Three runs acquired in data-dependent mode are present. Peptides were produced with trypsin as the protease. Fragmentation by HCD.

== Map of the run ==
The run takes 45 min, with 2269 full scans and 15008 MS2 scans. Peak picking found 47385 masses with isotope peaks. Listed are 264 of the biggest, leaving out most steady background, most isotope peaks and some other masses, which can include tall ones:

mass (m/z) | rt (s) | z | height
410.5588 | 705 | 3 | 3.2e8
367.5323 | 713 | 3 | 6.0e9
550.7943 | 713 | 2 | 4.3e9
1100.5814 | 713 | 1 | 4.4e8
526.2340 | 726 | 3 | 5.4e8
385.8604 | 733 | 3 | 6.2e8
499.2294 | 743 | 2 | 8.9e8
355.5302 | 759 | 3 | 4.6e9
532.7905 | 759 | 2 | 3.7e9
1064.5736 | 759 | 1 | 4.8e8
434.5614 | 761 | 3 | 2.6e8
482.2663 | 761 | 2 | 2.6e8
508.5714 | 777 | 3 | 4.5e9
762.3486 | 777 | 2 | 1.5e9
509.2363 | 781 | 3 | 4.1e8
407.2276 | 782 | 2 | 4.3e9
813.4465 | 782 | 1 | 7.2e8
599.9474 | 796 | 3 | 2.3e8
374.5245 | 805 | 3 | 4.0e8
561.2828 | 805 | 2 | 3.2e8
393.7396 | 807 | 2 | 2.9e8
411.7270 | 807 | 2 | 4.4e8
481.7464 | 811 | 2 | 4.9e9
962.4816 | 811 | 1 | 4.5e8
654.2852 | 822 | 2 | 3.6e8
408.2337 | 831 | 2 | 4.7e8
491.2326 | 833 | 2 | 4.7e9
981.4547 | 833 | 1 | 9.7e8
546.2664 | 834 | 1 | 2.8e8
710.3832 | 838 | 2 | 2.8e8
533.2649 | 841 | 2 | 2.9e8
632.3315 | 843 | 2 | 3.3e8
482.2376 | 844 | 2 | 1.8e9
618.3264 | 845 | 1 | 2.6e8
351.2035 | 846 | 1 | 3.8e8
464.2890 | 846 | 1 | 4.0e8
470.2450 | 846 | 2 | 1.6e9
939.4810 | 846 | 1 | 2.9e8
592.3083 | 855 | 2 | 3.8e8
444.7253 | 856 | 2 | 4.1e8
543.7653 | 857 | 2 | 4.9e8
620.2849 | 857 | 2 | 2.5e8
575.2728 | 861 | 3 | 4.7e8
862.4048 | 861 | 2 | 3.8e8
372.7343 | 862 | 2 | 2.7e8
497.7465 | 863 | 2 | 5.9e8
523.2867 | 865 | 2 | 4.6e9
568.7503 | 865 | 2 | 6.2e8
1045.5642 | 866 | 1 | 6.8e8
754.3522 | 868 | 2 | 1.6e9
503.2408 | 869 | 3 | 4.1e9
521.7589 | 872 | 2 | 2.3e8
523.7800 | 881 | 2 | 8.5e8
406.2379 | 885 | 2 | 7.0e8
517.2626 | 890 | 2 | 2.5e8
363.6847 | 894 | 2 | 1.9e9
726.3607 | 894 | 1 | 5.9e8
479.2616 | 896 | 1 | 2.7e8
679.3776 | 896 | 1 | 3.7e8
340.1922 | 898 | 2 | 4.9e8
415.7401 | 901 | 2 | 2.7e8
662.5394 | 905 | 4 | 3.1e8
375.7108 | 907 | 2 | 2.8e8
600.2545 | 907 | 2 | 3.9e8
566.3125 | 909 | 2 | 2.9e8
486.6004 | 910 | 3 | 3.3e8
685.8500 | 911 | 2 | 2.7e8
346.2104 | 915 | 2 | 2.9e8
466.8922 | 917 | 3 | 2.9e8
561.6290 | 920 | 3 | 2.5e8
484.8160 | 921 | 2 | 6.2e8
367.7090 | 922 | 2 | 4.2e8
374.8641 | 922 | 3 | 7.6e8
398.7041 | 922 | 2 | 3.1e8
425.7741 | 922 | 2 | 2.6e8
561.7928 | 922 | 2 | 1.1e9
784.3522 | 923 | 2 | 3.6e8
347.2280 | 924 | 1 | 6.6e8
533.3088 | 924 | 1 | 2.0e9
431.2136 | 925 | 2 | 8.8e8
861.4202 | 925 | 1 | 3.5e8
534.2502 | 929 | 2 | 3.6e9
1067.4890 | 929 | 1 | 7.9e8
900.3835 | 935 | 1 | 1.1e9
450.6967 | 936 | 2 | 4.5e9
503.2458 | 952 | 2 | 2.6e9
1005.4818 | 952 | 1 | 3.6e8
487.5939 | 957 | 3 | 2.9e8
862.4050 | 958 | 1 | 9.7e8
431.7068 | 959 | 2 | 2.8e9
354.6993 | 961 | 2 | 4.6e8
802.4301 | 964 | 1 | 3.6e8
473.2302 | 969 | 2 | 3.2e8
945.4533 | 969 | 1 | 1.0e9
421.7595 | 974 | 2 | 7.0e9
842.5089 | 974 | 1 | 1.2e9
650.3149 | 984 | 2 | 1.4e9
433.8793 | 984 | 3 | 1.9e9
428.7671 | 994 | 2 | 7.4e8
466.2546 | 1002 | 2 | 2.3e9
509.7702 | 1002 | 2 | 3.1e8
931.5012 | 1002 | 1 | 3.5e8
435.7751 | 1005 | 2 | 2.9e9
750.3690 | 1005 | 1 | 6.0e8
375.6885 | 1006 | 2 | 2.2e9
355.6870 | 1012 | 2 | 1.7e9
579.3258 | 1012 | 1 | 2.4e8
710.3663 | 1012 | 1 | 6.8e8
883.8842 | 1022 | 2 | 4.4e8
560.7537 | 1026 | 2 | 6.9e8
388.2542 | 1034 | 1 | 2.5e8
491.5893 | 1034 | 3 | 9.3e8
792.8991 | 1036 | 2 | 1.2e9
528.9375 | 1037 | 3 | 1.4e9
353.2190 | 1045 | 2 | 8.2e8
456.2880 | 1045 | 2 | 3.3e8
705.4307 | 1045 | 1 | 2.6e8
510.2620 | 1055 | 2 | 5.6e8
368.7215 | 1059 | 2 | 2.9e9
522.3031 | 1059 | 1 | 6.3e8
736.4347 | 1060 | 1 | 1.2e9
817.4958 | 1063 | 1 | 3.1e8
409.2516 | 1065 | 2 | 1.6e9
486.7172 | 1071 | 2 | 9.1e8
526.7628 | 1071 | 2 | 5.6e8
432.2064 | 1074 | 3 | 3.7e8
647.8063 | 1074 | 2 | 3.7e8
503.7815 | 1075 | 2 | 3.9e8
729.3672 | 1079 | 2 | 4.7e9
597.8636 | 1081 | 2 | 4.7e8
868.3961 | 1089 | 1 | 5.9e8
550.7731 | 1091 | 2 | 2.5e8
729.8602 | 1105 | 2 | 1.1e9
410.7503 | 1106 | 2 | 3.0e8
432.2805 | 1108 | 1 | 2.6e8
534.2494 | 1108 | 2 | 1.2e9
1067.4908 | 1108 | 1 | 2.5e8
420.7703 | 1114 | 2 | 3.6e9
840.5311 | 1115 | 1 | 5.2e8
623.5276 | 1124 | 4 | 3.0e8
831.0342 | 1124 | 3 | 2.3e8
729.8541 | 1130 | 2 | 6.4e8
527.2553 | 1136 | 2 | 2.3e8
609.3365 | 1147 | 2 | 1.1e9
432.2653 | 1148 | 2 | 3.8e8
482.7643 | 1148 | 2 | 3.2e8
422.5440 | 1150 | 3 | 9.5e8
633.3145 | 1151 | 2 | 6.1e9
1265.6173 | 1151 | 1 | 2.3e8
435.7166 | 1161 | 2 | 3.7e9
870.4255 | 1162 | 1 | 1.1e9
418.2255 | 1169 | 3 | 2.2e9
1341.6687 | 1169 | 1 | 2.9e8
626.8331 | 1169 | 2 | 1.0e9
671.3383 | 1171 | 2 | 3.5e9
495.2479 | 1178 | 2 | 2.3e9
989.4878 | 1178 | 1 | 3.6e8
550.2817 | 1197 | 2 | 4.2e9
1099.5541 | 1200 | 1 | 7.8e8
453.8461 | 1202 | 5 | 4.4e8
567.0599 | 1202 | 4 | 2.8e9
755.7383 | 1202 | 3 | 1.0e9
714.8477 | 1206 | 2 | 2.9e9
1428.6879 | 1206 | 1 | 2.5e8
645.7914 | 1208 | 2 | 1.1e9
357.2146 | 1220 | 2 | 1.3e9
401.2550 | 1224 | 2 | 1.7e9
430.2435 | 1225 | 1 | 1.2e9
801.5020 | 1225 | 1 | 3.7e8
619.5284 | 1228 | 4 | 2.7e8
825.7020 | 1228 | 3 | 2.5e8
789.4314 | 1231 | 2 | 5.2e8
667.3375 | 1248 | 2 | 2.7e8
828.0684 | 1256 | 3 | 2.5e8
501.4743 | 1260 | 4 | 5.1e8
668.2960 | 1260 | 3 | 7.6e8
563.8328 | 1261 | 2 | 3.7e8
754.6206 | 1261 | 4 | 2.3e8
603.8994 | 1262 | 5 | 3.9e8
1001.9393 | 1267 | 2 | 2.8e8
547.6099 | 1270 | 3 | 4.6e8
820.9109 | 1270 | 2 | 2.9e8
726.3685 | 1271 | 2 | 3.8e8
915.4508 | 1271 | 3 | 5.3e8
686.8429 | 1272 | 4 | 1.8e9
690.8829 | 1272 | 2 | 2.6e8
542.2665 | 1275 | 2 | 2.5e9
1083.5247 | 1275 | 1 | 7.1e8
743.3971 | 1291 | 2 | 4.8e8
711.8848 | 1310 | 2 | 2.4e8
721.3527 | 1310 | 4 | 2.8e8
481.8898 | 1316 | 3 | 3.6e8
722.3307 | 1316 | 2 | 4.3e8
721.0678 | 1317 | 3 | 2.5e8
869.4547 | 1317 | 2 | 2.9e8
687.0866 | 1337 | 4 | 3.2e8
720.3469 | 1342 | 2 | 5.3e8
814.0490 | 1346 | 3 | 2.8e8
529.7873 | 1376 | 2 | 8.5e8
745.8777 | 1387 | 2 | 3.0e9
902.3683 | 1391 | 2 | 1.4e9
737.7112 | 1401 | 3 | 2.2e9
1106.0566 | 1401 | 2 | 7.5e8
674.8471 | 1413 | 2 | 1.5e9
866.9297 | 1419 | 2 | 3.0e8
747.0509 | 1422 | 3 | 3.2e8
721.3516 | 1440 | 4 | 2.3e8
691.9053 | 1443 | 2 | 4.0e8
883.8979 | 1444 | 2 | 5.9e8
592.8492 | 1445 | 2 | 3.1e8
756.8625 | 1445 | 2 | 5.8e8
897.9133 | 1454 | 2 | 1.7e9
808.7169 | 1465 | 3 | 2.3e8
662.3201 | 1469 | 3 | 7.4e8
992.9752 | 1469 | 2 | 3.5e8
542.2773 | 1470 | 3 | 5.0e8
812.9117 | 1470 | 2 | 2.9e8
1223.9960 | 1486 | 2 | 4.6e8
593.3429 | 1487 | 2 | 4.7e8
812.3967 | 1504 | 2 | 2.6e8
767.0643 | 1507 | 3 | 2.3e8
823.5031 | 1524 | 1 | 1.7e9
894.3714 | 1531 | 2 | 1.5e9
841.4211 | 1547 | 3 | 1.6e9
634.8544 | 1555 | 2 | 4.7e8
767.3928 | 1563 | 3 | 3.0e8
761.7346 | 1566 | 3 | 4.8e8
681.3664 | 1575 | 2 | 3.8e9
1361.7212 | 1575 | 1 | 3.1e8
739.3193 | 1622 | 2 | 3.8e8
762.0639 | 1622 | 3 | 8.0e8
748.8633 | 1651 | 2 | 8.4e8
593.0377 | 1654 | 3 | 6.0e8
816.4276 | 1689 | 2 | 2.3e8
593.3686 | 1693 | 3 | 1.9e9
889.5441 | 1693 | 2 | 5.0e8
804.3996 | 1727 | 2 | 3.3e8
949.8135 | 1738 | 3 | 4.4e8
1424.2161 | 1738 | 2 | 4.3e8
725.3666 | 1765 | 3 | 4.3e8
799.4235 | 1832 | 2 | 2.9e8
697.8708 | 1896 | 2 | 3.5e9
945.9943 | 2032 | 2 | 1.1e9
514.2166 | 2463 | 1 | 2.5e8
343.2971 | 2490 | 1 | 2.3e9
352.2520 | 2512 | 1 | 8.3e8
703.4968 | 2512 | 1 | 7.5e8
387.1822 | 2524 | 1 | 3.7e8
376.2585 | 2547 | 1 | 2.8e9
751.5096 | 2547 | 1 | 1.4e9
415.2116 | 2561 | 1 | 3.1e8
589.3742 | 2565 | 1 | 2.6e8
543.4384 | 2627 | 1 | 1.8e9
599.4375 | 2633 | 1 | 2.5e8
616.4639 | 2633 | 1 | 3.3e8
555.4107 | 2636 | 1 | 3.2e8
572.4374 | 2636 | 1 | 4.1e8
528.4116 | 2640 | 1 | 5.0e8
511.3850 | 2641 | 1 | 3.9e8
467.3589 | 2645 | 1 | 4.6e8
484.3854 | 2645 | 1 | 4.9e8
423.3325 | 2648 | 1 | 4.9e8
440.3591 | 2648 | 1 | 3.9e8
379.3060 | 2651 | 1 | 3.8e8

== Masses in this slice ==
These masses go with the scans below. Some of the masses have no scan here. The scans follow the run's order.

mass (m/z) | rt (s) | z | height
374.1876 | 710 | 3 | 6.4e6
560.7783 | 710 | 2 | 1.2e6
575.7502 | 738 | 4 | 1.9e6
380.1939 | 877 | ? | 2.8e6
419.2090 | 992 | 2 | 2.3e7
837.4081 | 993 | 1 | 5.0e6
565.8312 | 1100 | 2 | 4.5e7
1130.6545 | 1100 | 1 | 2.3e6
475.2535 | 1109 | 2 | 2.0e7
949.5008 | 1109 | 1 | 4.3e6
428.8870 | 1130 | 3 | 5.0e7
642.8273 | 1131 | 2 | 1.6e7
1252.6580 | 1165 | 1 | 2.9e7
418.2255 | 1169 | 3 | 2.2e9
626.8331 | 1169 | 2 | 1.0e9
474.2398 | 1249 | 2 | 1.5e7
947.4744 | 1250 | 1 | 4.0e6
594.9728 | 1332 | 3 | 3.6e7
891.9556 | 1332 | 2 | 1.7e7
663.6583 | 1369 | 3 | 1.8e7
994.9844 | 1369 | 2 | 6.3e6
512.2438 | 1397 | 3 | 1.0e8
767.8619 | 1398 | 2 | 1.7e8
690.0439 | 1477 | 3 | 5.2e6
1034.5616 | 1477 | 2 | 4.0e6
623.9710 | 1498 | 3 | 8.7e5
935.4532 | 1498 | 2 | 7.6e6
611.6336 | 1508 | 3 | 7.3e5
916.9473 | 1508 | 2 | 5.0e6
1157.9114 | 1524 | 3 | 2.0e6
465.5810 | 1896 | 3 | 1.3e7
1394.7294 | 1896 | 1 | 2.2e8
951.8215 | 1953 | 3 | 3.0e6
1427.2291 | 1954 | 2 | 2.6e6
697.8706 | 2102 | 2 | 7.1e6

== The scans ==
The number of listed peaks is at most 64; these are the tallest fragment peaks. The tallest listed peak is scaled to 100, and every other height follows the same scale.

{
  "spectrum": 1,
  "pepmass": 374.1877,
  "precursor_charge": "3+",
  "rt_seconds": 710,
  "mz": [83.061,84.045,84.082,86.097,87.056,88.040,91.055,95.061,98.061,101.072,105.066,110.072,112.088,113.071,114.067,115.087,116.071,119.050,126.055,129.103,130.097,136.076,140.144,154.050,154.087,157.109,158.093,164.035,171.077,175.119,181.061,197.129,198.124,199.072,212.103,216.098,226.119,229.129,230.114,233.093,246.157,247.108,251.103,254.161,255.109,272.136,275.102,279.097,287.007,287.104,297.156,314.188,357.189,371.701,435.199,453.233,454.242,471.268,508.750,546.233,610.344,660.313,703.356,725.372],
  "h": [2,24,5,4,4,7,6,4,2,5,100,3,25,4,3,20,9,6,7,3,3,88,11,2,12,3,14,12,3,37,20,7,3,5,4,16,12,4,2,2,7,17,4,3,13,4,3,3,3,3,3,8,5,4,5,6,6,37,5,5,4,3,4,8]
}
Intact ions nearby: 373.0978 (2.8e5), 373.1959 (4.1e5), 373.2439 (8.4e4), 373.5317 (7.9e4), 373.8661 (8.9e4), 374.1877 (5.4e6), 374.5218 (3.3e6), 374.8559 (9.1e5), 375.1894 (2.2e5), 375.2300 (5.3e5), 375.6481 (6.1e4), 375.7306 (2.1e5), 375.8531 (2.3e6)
Proposed peptide: SQYDRPQAR [firm]
Identified fragments:
175.119,y1
246.157,y2
471.268,y4
314.188,y5++
371.701,y6++
453.233,y7++
216.098,b2
157.109,y1-H2O
158.093,y1-NH3
229.129,y2-NH3
357.189,y3-NH3
454.242,y4-NH3
610.344,y5-NH3
725.372,y6-NH3
508.750,y8-NH3++
199.072,b2-NH3
297.156,internal PQA
435.199,internal YDR
84.045,immonium Q-NH3
88.040,immonium D
101.072,immonium Q
112.088,immonium R-NH3
136.076,immonium Y

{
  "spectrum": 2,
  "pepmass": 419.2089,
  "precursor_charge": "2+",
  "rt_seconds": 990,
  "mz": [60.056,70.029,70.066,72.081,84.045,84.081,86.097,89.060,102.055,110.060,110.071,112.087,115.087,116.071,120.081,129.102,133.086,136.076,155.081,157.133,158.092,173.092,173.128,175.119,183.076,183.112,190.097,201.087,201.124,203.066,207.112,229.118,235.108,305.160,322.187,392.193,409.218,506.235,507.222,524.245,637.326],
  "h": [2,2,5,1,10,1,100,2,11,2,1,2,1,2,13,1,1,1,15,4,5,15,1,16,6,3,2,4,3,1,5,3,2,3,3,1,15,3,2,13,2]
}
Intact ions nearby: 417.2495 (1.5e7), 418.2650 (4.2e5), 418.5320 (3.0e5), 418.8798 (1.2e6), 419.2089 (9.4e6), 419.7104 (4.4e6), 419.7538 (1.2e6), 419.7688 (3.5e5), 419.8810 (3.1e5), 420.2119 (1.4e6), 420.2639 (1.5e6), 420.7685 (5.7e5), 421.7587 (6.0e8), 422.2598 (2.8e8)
Proposed peptide: EALDSFR [firm]
Identified fragments:
175.119,y1
322.187,y2
409.218,y3
524.245,y4
637.326,y5
201.087,b2
158.092,y1-NH3
305.160,y2-NH3
392.193,y3-NH3
506.235,y4-H2O
507.222,y4-NH3
183.076,b2-H2O
102.055,a1
173.092,a2
201.124,internal LD-CO
203.066,internal DS
207.112,internal SF-CO
229.118,internal LD
235.108,internal SF
84.045,immonium E-H2O
86.097,immonium L/I
112.087,immonium R-NH3
120.081,immonium F

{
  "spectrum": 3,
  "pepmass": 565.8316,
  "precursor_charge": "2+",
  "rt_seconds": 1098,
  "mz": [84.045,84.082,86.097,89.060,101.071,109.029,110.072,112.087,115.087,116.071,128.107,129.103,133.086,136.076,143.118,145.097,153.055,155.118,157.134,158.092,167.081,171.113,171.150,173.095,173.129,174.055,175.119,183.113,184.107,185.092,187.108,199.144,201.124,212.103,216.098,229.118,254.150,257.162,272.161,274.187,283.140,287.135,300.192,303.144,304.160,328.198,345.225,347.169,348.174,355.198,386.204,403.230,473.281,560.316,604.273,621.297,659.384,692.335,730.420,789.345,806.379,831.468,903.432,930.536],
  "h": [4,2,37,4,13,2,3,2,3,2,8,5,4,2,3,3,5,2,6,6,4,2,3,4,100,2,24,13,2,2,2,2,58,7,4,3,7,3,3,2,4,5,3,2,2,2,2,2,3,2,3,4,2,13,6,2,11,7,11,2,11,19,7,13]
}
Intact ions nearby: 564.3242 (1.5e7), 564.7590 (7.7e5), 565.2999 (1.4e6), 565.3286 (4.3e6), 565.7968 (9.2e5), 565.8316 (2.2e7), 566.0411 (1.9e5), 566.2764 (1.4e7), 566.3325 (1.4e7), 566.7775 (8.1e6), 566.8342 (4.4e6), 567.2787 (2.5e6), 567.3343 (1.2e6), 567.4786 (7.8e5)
Proposed peptide: TVVTAVSQAVR [firm]
Identified fragments:
175.119,y1
274.187,y2
345.225,y3
473.281,y4
560.316,y5
659.384,y6
730.420,y7
831.468,y8
930.536,y9
201.124,b2
300.192,b3
158.092,y1-NH3
257.162,y2-NH3
328.198,y3-NH3
183.113,b2-H2O
173.129,a2
143.118,internal AV-CO
171.113,internal AV
171.150,internal VV-CO
187.108,internal VS
199.144,internal VV
216.098,internal SQ
254.150,internal VTA-H2O
272.161,internal VTA
287.135,internal SQA
386.204,internal AVSQ
84.045,immonium Q-NH3
101.071,immonium Q
112.087,immonium R-NH3

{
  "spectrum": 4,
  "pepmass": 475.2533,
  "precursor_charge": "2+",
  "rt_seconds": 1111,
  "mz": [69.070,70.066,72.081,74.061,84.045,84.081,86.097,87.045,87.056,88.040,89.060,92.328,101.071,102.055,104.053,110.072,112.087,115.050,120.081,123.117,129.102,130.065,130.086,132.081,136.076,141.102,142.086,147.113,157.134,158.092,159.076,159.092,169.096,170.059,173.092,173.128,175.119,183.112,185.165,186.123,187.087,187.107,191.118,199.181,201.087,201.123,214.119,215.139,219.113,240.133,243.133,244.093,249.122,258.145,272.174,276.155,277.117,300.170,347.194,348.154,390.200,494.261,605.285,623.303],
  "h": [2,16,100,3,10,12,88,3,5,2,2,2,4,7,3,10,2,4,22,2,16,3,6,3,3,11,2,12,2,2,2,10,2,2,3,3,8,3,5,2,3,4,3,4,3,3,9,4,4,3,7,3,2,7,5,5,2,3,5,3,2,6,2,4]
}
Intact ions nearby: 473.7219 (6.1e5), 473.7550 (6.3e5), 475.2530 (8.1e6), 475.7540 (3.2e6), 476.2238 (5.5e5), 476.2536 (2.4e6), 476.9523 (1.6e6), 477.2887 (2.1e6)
Proposed peptide: GGVIEFAEK [firm]
Identified fragments:
147.113,y1
276.155,y2
347.194,y3
494.261,y4
623.303,y5
115.050,b2
214.119,b3
129.102,y1-H2O
130.086,y1-NH3
258.145,y2-H2O
87.056,a2
186.123,a3
173.092,internal AE-CO
191.118,internal FA-CO
201.087,internal AE
215.139,internal IE-CO
219.113,internal FA
243.133,internal IE
249.122,internal EF-CO
277.117,internal EF
348.154,internal EFA
390.200,internal IEF
72.081,immonium V
84.045,immonium E-H2O
84.081,immonium K-NH3
86.097,immonium L/I
102.055,immonium E
120.081,immonium F

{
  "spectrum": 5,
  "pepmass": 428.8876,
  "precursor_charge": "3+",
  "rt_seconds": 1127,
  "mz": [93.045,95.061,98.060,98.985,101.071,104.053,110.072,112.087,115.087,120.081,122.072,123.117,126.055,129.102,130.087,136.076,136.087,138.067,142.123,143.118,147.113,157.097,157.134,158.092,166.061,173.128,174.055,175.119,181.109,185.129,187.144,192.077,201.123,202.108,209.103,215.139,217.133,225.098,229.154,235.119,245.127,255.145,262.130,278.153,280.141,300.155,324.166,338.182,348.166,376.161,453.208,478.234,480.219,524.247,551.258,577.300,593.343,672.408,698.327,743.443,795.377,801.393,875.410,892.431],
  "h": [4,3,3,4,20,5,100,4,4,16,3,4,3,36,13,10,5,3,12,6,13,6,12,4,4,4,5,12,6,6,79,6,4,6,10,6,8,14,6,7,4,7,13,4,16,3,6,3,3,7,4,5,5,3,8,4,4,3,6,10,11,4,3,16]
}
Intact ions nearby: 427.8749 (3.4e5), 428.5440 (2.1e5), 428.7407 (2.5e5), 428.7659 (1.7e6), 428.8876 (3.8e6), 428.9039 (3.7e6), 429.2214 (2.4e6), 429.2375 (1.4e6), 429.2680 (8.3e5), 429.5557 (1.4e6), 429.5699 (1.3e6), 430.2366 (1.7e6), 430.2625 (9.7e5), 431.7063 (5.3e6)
Proposed peptide: LAAHPPFASW[+31.9898]R [good]
Identified fragments:
175.119,y1
480.219,y3
551.258,y4
698.327,y5
795.377,y6
892.431,y7
185.129,b2
158.092,y1-NH3
376.161,y2-NH3
875.410,y7-NH3
157.134,a2
280.141,internal AAH
110.072,immonium H
112.087,immonium R-NH3
120.081,immonium F

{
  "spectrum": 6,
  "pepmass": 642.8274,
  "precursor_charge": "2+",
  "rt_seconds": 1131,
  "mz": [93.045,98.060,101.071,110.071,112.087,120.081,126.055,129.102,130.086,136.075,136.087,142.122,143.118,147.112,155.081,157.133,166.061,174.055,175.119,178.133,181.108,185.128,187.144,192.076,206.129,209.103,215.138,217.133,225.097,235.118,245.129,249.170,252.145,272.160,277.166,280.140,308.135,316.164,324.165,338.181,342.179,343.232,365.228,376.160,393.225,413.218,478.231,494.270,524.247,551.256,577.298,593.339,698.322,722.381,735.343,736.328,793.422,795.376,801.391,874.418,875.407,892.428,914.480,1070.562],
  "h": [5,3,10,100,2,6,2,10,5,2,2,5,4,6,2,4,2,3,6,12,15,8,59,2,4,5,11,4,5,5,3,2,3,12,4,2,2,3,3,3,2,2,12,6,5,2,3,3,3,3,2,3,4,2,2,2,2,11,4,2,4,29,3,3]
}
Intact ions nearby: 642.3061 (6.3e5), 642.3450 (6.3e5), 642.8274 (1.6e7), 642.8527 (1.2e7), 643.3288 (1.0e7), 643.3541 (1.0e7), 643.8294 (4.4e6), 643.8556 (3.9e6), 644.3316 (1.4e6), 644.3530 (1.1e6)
The same neutral mass as scan 5, in a different charge state and at about the same time. Recurring here: scan 5's b2, y1, y4, y5, y6 and y7.
Proposed peptide: LAAHPPFASW[+31.9898]R [good]
Identified fragments:
175.119,y1
551.256,y4
698.322,y5
795.376,y6
892.428,y7
185.128,b2
393.225,b4
376.160,y2-NH3
874.418,y7-H2O
875.407,y7-NH3
157.133,a2
365.228,a4
181.108,internal AH-CO
209.103,internal AH
217.133,internal PF-CO
235.118,internal HP
245.129,internal PF
280.140,internal AAH
316.164,internal PFA
342.179,internal PPF
413.218,internal PPFA
110.071,immonium H
112.087,immonium R-NH3
120.081,immonium F

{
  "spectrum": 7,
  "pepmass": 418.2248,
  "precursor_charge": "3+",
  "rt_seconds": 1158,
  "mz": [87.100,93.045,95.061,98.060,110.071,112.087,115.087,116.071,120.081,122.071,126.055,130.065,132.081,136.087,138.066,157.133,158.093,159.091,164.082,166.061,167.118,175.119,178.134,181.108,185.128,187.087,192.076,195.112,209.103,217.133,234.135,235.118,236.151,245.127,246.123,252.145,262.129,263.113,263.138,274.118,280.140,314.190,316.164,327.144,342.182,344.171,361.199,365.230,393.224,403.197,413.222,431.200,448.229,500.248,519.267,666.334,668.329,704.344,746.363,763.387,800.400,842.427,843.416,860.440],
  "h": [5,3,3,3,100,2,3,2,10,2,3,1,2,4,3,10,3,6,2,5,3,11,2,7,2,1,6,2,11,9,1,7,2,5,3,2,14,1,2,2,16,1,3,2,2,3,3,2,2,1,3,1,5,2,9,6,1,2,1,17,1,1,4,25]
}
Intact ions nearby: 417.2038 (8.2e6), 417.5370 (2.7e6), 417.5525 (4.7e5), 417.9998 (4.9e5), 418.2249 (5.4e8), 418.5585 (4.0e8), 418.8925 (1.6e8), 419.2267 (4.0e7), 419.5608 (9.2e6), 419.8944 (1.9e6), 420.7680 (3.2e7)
Against scan 6, this peptide measures about 31.99 Da lighter. The peaks in common include that scan's b2, b4 and y1. Shifted by that mass: scan 6's y4 to 519.267, y5 to 666.334, y6 to 763.387, y7 to 860.440.
Proposed peptide: LAAHPPFASWR [firm]
Identified fragments:
175.119,y1
361.199,y2
448.229,y3
519.267,y4
666.334,y5
763.387,y6
860.440,y7
185.128,b2
393.224,b4
158.093,y1-NH3
344.171,y2-NH3
431.200,y3-NH3
746.363,y6-NH3
842.427,y7-H2O
843.416,y7-NH3
167.118,b2-H2O
157.133,a2
365.230,a4
181.108,internal AH-CO
195.112,internal PP
209.103,internal AH
217.133,internal PF-CO
235.118,internal HP
245.127,internal PF
246.123,internal SW-CO
274.118,internal SW
280.140,internal AAH
316.164,internal PFA
342.182,internal PPF
403.197,internal PFAS
500.248,internal PPFAS
110.071,immonium H
112.087,immonium R-NH3
120.081,immonium F
159.091,immonium W

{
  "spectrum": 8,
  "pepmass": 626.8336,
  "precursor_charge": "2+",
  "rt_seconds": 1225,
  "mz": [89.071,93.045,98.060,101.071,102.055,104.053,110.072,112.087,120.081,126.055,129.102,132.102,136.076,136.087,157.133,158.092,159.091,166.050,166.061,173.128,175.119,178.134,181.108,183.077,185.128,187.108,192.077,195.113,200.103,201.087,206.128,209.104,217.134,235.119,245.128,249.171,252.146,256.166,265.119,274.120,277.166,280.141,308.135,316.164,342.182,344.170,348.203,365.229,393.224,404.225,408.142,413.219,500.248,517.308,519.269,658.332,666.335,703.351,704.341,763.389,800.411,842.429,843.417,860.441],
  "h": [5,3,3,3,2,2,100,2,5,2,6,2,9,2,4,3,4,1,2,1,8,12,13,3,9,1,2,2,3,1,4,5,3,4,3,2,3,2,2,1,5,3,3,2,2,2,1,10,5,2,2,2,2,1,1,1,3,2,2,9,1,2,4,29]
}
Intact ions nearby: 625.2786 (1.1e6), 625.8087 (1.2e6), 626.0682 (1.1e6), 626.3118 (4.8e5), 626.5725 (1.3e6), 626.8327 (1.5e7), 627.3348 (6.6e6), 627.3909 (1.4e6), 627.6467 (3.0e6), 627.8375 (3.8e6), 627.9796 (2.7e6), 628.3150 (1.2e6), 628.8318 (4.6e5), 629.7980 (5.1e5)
The same neutral mass as scan 7, in a different charge state. Shared peaks include that scan's b2, b4, y1, y4, y5, y6 and y7.
Proposed peptide: LAAHPPFASWR [firm]
Identified fragments:
175.119,y1
519.269,y4
666.335,y5
763.389,y6
860.441,y7
185.128,b2
256.166,b3
393.224,b4
158.092,y1-NH3
344.170,y2-NH3
842.429,y7-H2O
843.417,y7-NH3
157.133,a2
365.229,a4
181.108,internal AH-CO
195.113,internal PP
209.104,internal AH
217.134,internal PF-CO
235.119,internal HP
245.128,internal PF
274.120,internal SW
280.141,internal AAH
316.164,internal PFA
342.182,internal PPF
413.219,internal PPFA
500.248,internal PPFAS
110.072,immonium H
112.087,immonium R-NH3
120.081,immonium F
159.091,immonium W

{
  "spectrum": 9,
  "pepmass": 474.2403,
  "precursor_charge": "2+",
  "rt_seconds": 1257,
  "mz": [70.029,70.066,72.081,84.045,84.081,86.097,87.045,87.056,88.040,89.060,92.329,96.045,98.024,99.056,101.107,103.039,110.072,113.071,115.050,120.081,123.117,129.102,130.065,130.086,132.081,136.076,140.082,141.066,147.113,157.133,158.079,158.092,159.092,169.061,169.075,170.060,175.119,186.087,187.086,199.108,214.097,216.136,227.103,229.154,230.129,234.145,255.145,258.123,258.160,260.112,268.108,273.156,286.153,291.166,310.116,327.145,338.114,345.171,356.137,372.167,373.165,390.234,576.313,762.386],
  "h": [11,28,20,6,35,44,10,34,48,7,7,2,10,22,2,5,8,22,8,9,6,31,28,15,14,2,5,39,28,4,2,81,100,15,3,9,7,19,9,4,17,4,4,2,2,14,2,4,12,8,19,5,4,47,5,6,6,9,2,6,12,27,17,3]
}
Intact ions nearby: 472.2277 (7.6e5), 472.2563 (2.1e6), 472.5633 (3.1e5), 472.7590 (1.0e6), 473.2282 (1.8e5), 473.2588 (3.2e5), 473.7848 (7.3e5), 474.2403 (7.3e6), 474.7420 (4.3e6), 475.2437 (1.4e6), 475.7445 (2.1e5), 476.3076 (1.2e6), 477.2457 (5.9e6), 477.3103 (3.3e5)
Proposed peptide: NAWWVGSK [firm]
Identified fragments:
147.113,y1
234.145,y2
291.166,y3
390.234,y4
576.313,y5
762.386,y6
186.087,b2
372.167,b3
129.102,y1-H2O
130.086,y1-NH3
216.136,y2-H2O
273.156,y3-H2O
169.061,b2-NH3
87.056,a1
158.092,a2
230.129,internal AW-CO
258.123,internal AW
258.160,internal WV-CO
286.153,internal WV
345.171,internal WW-CO
373.165,internal WW
72.081,immonium V
84.081,immonium K-NH3
101.107,immonium K
159.092,immonium W

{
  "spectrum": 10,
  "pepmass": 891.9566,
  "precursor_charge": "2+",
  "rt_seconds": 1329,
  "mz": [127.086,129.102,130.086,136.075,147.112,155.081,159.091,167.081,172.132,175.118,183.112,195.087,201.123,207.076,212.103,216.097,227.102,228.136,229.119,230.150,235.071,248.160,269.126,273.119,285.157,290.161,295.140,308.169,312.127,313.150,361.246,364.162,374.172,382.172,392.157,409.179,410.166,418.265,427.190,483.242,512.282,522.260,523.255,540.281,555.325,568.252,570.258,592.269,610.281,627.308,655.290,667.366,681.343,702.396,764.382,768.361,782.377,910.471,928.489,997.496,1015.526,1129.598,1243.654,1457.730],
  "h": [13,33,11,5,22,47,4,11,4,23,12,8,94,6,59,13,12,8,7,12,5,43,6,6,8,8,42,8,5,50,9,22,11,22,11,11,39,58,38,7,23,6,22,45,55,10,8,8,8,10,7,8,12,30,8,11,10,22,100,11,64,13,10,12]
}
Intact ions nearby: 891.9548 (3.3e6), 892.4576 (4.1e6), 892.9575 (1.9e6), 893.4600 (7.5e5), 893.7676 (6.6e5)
Proposed peptide: DLPGGTNLSPEFHGLTK [firm]
Identified fragments:
147.112,y1
248.160,y2
361.246,y3
418.265,y4
555.325,y5
702.396,y6
928.489,y8
1015.526,y9
1457.730,y14
229.119,b2
129.102,y1-H2O
130.086,y1-NH3
230.150,y2-H2O
910.471,y8-H2O
997.496,y9-H2O
523.255,b6-H2O
201.123,a2
127.086,internal PG-CO
155.081,internal PG
195.087,internal HG
212.103,internal PGG
216.097,internal TN
227.102,internal PE
228.136,internal NL
273.119,internal GTN
308.169,internal HGL
313.150,internal PGGT
374.172,internal PEF
540.281,internal PGGTNL
568.252,internal PEFHG

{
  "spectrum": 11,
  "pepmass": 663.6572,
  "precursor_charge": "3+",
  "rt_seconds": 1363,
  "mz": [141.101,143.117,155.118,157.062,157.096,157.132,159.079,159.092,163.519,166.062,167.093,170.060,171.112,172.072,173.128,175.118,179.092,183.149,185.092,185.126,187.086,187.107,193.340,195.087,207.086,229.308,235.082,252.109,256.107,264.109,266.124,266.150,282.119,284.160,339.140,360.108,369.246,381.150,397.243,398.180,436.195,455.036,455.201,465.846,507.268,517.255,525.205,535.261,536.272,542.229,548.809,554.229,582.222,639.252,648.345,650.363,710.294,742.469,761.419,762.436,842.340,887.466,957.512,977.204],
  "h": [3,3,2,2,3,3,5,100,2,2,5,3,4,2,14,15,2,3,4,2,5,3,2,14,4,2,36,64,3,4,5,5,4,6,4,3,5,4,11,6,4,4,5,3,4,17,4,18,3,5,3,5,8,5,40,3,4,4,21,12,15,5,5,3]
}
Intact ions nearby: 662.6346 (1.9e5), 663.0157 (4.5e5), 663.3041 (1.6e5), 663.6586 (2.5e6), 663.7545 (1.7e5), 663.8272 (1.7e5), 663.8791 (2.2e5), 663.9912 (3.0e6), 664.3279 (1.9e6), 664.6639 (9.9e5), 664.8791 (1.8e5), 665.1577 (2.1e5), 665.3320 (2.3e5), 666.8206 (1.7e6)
Proposed peptide: NHPSVIIWSLGNESGHGAN [firm]
Identified fragments:
398.180,y4
455.201,y5
542.229,y6
842.340,y9
252.109,b2
436.195,b4
535.261,b5
648.345,b6
761.419,b7
381.150,y4-NH3
525.205,y6-NH3
235.082,b2-NH3
517.255,b5-H2O
507.268,a5
143.117,internal LG-CO
157.096,internal PS-CO
167.093,internal GH-CO
171.112,internal LG
172.072,internal GN
185.092,internal PS
187.107,internal SV
195.087,internal GH
264.109,internal SGH-H2O
266.124,internal HGA
266.150,internal PSV-H2O
282.119,internal SGH
284.160,internal PSV
339.140,internal SGHG
397.243,internal PSVI
159.092,immonium W

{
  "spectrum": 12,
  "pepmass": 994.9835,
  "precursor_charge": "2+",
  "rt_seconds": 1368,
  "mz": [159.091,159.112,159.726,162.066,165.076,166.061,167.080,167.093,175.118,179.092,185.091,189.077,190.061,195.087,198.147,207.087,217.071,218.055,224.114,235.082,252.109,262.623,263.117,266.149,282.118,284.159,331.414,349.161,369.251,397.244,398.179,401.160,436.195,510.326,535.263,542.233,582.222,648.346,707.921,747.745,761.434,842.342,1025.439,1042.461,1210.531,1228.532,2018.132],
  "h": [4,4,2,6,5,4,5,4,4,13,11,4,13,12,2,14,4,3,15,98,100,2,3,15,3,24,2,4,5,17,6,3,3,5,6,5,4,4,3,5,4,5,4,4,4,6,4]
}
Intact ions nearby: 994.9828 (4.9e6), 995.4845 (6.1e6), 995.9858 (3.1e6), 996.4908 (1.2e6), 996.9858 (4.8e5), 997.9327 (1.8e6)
The same neutral mass as scan 11, in a different charge state and at about the same time. The peaks in common include that scan's b2, b4, b5, b6, b7, y4, y6 and y9.
Proposed peptide: NHPSVIIWSLGNESGHGAN [firm]
Identified fragments:
398.179,y4
542.233,y6
842.342,y9
1042.461,y11
1228.532,y12
252.109,b2
349.161,b3
436.195,b4
535.263,b5
648.346,b6
761.434,b7
1025.439,y11-NH3
1210.531,y12-H2O
235.082,b2-NH3
224.114,a2
167.080,internal PS-H2O
167.093,internal GH-CO
185.091,internal PS
195.087,internal GH
266.149,internal PSV-H2O
282.118,internal SGH
284.159,internal PSV
397.244,internal PSVI
510.326,internal PSVII
159.091,immonium W

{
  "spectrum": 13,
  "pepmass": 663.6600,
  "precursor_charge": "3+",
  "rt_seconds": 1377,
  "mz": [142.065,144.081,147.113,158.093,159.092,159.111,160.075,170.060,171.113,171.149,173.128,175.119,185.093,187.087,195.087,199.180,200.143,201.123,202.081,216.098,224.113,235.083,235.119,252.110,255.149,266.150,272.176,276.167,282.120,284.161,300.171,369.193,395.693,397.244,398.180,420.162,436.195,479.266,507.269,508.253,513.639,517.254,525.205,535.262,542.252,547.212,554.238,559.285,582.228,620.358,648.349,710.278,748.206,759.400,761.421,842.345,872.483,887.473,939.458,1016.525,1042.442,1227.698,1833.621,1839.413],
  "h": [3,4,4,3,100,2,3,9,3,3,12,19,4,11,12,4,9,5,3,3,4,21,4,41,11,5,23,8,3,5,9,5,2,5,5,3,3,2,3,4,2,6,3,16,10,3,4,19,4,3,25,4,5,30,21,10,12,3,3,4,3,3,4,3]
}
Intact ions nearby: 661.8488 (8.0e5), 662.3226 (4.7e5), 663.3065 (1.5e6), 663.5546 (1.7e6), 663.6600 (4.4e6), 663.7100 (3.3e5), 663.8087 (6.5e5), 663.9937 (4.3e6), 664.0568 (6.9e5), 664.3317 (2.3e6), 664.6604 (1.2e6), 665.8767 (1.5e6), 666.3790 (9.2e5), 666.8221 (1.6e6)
Same neutral mass as scan 12, at another charge and at about the same time. Shared peaks include scan 12's b2, b4, b5, b6, b7, y4, y9 and y11.
Proposed peptide: NHPSVIIWSLGNESGHGAN [good]
Identified fragments:
398.180,y4
842.345,y9
1042.442,y11
252.110,b2
436.195,b4
535.262,b5
648.349,b6
761.421,b7
525.205,y6-NH3
235.083,b2-NH3
517.254,b5-H2O
1016.525,b9-H2O
224.113,a2
507.269,a5
171.113,internal LG
173.128,internal SL-CO
185.093,internal PS
195.087,internal GH
201.123,internal SL
235.119,internal HP
266.150,internal PSV-H2O
272.176,internal IW-CO
282.120,internal SGH
284.161,internal PSV
300.171,internal IW
397.244,internal PSVI
159.092,immonium W

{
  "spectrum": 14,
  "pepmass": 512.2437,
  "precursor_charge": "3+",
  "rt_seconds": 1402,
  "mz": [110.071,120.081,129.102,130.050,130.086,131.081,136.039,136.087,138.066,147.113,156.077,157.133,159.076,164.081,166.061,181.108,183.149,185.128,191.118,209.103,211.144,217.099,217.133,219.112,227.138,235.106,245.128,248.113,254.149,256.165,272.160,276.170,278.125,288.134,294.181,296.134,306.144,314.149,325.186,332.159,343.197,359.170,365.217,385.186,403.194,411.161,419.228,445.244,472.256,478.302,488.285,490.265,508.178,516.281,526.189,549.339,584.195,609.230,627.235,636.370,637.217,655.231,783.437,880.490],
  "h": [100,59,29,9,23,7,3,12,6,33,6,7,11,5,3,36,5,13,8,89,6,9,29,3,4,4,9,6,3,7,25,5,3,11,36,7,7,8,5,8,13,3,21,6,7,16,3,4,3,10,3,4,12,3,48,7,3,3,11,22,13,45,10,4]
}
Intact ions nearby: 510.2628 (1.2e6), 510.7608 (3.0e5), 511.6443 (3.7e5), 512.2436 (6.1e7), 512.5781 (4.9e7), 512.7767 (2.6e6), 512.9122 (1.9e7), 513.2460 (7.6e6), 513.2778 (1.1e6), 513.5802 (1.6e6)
Proposed peptide: HASDDEPFSALAFK [firm]
Identified fragments:
147.113,y1
294.181,y2
365.217,y3
478.302,y4
549.339,y5
636.370,y6
783.437,y7
880.490,y8
209.103,b2
296.134,b3
411.161,b4
526.189,b5
655.231,b6
129.102,y1-H2O
130.086,y1-NH3
276.170,y2-H2O
278.125,b3-H2O
508.178,b5-H2O
637.217,b6-H2O
181.108,a2
627.235,a6
131.081,internal AS-CO
157.133,internal AL-CO
159.076,internal AS
185.128,internal AL
191.118,internal AF-CO
217.099,internal FS-H2O
217.133,internal PF-CO
219.112,internal AF
235.106,internal FS
245.128,internal PF
254.149,internal SAL-H2O
256.165,internal ALA
272.160,internal SAL
288.134,internal FSA-H2O
306.144,internal FSA
314.149,internal PFS-H2O
332.159,internal PFS
343.197,internal SALA
403.194,internal PFSA
419.228,internal FSAL
516.281,internal PFSAL
110.071,immonium H
120.081,immonium F

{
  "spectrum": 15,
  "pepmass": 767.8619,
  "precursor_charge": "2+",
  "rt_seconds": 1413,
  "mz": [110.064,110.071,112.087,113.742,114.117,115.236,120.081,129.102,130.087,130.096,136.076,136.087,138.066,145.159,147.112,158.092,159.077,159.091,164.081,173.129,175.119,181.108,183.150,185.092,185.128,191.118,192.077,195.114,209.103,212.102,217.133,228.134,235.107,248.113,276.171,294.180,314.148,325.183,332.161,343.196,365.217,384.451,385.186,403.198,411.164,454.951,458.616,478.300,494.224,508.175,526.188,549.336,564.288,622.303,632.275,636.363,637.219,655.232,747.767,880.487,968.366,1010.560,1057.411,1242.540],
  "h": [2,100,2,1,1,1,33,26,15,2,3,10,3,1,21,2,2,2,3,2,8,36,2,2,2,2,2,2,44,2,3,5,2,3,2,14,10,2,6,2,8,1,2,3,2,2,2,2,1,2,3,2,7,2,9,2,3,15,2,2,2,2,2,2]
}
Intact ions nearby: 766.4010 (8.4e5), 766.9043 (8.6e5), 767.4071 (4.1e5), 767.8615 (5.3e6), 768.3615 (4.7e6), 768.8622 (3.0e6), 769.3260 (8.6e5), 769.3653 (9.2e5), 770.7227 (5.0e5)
The same neutral mass as scan 14, in a different charge state and at about the same time. Shared peaks include scan 14's b6, y1, y2, y3, y4, y5, y6 and y8.
Proposed peptide: HASDDEPFSALAFK [firm]
Identified fragments:
147.112,y1
294.180,y2
365.217,y3
478.300,y4
549.336,y5
636.363,y6
880.487,y8
209.103,b2
411.164,b4
526.188,b5
655.232,b6
1057.411,b10
129.102,y1-H2O
130.087,y1-NH3
276.171,y2-H2O
508.175,b5-H2O
637.219,b6-H2O
968.366,b9-H2O
181.108,a2
159.077,internal AS
185.128,internal AL
235.107,internal FS
314.148,internal PFS-H2O
332.161,internal PFS
343.196,internal SALA
403.198,internal PFSA
110.071,immonium H
120.081,immonium F

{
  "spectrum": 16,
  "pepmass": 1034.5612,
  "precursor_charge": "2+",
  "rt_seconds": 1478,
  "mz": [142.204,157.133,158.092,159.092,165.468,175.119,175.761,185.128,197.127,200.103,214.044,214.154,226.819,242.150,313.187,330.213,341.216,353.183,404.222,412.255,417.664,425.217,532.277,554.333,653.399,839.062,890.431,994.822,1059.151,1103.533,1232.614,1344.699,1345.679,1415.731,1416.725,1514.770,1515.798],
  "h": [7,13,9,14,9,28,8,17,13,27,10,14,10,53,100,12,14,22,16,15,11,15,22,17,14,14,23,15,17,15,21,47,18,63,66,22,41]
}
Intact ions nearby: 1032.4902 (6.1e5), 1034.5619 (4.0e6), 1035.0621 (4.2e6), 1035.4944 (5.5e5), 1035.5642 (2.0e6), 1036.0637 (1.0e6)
Proposed peptide: LAQLQVAIQNVTQEQTQR [firm]
Identified fragments:
175.119,y1
404.222,y3
532.277,y4
890.431,y7
1103.533,y9
1344.699,y11
1415.731,y12
1514.770,y13
185.128,b2
313.187,b3
554.333,b5
653.399,b6
158.092,y1-NH3
157.133,a2
200.103,internal AQ
214.154,internal QL-CO
242.150,internal QL
341.216,internal LQV
412.255,internal LQVA
1416.725,y12 isotope

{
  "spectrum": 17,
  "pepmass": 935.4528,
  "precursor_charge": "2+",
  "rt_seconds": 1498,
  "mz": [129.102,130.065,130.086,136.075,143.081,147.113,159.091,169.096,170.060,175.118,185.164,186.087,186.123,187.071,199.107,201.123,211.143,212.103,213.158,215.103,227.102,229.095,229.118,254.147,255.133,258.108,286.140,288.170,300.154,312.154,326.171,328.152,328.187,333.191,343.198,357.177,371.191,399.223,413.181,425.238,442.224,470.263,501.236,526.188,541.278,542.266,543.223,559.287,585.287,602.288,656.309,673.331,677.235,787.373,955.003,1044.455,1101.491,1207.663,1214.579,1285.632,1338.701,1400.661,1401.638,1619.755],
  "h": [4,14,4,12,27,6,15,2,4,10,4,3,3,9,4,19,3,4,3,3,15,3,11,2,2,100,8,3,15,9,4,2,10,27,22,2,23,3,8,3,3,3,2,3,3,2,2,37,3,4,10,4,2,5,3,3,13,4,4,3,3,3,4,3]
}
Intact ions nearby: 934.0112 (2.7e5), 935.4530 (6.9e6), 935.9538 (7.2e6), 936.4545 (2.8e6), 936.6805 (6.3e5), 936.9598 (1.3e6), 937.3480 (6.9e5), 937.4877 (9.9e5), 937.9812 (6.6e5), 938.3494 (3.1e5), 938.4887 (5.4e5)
Proposed peptide: AADLVDALGQENNPEWK [firm]
Identified fragments:
147.113,y1
333.191,y2
559.287,y4
673.331,y5
787.373,y6
1101.491,y9
1214.579,y10
143.081,b2
258.108,b3
371.191,b4
470.263,b5
585.287,b6
129.102,y1-H2O
130.086,y1-NH3
541.278,y4-H2O
542.266,y4-NH3
656.309,y5-NH3
343.198,a4
185.164,internal LV-CO
186.087,internal GQ
187.071,internal AD
199.107,internal PE-CO
201.123,internal DL-CO
212.103,internal NP
213.158,internal LV
215.103,internal VD
227.102,internal PE
229.095,internal NN
229.118,internal DL
286.140,internal VDA
300.154,internal ADL
328.187,internal DLV
357.177,internal DALG
399.223,internal ADLV
413.181,internal PEW
159.091,immonium W

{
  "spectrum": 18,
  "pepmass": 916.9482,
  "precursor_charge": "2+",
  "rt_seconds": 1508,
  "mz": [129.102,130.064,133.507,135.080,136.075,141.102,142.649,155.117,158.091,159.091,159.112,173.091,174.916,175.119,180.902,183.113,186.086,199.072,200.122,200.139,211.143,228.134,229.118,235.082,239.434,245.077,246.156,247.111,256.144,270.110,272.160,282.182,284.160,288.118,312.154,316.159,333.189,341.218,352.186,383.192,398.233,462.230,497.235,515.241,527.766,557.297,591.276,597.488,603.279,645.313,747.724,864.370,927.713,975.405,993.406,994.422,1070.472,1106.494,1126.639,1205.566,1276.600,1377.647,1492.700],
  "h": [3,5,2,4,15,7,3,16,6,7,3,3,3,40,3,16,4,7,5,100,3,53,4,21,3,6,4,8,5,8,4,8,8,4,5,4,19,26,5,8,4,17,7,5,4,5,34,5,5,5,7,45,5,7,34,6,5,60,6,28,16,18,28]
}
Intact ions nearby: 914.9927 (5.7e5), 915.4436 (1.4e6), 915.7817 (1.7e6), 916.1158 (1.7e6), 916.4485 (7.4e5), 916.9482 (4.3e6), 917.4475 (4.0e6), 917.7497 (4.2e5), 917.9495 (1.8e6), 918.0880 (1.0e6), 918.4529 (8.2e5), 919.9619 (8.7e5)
Proposed peptide: NLLDTAVLEGTDEESAR [firm]
Identified fragments:
175.119,y1
246.156,y2
333.189,y3
462.230,y4
591.276,y5
864.370,y8
993.406,y9
1106.494,y10
1205.566,y11
603.279,y11++
1276.600,y12
1377.647,y13
228.134,b2
341.218,b3
557.297,b5
158.091,y1-NH3
316.159,y3-NH3
975.405,y9-H2O
200.139,a2
173.091,internal TA
229.118,internal LD
245.077,internal DE
270.110,internal DTA-H2O
272.160,internal TAV
288.118,internal DTA

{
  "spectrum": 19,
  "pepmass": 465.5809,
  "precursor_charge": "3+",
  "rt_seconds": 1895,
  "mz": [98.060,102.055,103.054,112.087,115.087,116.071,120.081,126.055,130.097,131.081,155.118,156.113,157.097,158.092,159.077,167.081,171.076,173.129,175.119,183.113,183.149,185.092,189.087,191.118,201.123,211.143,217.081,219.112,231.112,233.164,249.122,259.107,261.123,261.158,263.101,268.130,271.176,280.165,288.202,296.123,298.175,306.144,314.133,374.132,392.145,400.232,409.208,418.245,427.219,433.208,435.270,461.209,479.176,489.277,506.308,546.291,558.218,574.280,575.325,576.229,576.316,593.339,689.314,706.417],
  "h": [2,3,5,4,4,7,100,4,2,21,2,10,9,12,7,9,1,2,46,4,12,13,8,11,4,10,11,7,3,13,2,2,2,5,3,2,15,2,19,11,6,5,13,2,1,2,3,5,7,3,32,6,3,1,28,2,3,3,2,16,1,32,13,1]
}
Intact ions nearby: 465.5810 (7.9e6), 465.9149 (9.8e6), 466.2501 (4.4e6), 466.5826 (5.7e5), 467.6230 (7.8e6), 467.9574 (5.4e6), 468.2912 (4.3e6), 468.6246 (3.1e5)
Proposed peptide: LPSEFDLSAFLR [firm]
Identified fragments:
175.119,y1
288.202,y2
435.270,y3
506.308,y4
593.339,y5
706.417,y6
211.143,b2
298.175,b3
427.219,b4
574.280,b5
689.314,b6
158.092,y1-NH3
271.176,y2-NH3
418.245,y3-NH3
489.277,y4-NH3
575.325,y5-H2O
576.316,y5-NH3
280.165,b3-H2O
409.208,b4-H2O
183.149,a2
546.291,a5
131.081,internal SA-CO
157.097,internal PS-CO
159.077,internal SA
167.081,internal PS-H2O
173.129,internal LS-CO
183.113,internal LS-H2O
185.092,internal PS
189.087,internal SE-CO
191.118,internal AF-CO
201.123,internal LS
217.081,internal SE
219.112,internal AF
233.164,internal FL-CO
261.158,internal FL
263.101,internal FD
296.123,internal PSE-H2O
306.144,internal SAF
314.133,internal PSE
374.132,internal EFD-H2O
392.145,internal EFD
479.176,internal SEFD
576.229,internal PSEFD
102.055,immonium E
112.087,immonium R-NH3
120.081,immonium F

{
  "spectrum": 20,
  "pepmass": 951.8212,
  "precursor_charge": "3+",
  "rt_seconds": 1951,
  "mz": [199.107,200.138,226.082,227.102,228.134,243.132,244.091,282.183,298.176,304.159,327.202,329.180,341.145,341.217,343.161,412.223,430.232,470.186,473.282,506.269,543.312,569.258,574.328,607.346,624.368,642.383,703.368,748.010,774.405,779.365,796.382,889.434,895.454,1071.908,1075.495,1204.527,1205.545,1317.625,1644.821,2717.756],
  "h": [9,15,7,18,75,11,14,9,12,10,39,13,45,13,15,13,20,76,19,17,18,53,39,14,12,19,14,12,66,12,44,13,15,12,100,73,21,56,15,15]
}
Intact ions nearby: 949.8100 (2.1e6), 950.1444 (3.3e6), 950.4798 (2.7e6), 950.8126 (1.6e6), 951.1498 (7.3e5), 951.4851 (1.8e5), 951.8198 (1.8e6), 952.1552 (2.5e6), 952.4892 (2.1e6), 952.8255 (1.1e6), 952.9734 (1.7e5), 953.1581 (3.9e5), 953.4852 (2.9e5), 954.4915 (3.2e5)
Proposed peptide: TTINLVPENEVLNVLEGEDAETNALR [good]
Identified fragments:
473.282,y4
574.328,y5
703.368,y6
774.405,y7
889.434,y8
1075.495,y10
1204.527,y11
1317.625,y12
430.232,b4
543.312,b5
642.383,b6
298.176,b3-H2O
412.223,b4-H2O
624.368,b6-H2O
199.107,internal PE-CO
200.138,internal IN-CO
226.082,internal EN-H2O
227.102,internal PE
228.134,internal IN
243.132,internal LE
244.091,internal EN
327.202,internal NLV
329.180,internal TIN
341.145,internal PEN
341.217,internal INL
343.161,internal NEV
470.186,internal PENE
569.258,internal PENEV

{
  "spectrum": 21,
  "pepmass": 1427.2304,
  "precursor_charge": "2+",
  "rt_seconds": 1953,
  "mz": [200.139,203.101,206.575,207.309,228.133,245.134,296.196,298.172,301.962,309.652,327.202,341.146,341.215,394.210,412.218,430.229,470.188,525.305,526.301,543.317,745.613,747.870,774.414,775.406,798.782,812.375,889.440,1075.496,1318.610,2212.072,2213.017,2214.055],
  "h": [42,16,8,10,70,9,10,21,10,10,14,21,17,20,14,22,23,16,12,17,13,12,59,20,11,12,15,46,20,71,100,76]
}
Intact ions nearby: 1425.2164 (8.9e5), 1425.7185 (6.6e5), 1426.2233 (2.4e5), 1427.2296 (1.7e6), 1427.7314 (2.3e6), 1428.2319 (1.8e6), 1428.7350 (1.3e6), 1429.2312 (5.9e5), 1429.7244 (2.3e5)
The same neutral mass as scan 20, at another charge and at about the same time. The peaks in common include that scan's b4, b5, y7, y8 and y10.
Proposed peptide: TTINLVPENEVLNVLEGEDAETNALR [good]
Identified fragments:
774.414,y7
889.440,y8
1075.496,y10
2212.072,y20
203.101,b2
430.229,b4
543.317,b5
298.172,b3-H2O
412.218,b4-H2O
525.305,b5-H2O
327.202,internal NLV
341.146,internal PEN
470.188,internal PENE

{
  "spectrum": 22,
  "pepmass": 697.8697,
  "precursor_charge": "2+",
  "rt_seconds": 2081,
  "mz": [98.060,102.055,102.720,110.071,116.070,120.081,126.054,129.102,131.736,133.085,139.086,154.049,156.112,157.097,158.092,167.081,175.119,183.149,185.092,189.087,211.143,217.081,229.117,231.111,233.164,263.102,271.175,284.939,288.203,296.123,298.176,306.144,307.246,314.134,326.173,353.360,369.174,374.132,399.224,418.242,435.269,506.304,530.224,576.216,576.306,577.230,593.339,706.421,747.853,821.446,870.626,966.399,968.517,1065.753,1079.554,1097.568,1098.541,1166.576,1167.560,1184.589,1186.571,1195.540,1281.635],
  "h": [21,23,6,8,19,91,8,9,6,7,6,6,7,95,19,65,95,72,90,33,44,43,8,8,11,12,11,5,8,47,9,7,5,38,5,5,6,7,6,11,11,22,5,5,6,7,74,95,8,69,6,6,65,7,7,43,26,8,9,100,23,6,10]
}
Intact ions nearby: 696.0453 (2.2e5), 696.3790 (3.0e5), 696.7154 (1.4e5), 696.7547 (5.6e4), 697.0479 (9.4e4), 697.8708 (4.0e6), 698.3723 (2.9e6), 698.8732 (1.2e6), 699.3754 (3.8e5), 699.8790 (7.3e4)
Same neutral mass as scan 19, in a different charge state, but 3 min later. The peaks in common include scan 19's b2, b3, y1, y2, y3, y4, y5 and y6.
Proposed peptide: LPSEFDLSAFLR [firm]
Identified fragments:
175.119,y1
288.203,y2
435.269,y3
506.304,y4
593.339,y5
706.421,y6
821.446,y7
968.517,y8
1097.568,y9
1184.589,y10
1281.635,y11
211.143,b2
298.176,b3
158.092,y1-NH3
271.175,y2-NH3
418.242,y3-NH3
576.306,y5-NH3
1079.554,y9-H2O
1166.576,y10-H2O
1167.560,y10-NH3
183.149,a2
157.097,internal PS-CO
167.081,internal PS-H2O
185.092,internal PS
189.087,internal SE-CO
217.081,internal SE
229.117,internal DL
263.102,internal FD
296.123,internal PSE-H2O
306.144,internal SAF
314.134,internal PSE
102.055,immonium E
120.081,immonium F

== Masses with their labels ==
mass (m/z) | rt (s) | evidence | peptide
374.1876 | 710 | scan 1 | SQYDRPQAR
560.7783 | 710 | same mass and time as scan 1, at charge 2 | SQYDRPQAR
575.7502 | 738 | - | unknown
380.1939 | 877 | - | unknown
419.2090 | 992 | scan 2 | EALDSFR
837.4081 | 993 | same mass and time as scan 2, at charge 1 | EALDSFR
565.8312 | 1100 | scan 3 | TVVTAVSQAVR
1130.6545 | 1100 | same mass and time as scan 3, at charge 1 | TVVTAVSQAVR
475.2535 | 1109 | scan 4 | GGVIEFAEK
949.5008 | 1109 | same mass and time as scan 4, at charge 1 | GGVIEFAEK
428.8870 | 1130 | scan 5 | LAAHPPFASW[+31.9898]R
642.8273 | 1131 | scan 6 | LAAHPPFASW[+31.9898]R
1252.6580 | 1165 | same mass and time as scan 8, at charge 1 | LAAHPPFASWR
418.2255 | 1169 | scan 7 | LAAHPPFASWR
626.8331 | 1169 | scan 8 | LAAHPPFASWR
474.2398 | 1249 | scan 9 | NAWWVGSK
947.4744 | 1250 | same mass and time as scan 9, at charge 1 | NAWWVGSK
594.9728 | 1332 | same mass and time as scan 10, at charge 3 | DLPGGTNLSPEFHGLTK
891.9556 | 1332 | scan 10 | DLPGGTNLSPEFHGLTK
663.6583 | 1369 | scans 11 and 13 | NHPSVIIWSLGNESGHGAN
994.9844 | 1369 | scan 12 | NHPSVIIWSLGNESGHGAN
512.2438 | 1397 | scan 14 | HASDDEPFSALAFK
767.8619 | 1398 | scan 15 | HASDDEPFSALAFK
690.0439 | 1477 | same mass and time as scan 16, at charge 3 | LAQLQVAIQNVTQEQTQR
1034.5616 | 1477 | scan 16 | LAQLQVAIQNVTQEQTQR
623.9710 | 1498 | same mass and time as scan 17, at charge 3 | AADLVDALGQENNPEWK
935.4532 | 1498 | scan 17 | AADLVDALGQENNPEWK
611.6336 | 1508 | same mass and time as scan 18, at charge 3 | NLLDTAVLEGTDEESAR
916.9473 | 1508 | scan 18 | NLLDTAVLEGTDEESAR
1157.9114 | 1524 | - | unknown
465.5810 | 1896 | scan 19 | LPSEFDLSAFLR
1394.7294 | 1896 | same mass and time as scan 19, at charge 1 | LPSEFDLSAFLR
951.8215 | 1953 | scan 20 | TTINLVPENEVLNVLEGEDAETNALR
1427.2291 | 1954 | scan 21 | TTINLVPENEVLNVLEGEDAETNALR
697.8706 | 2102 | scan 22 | LPSEFDLSAFLR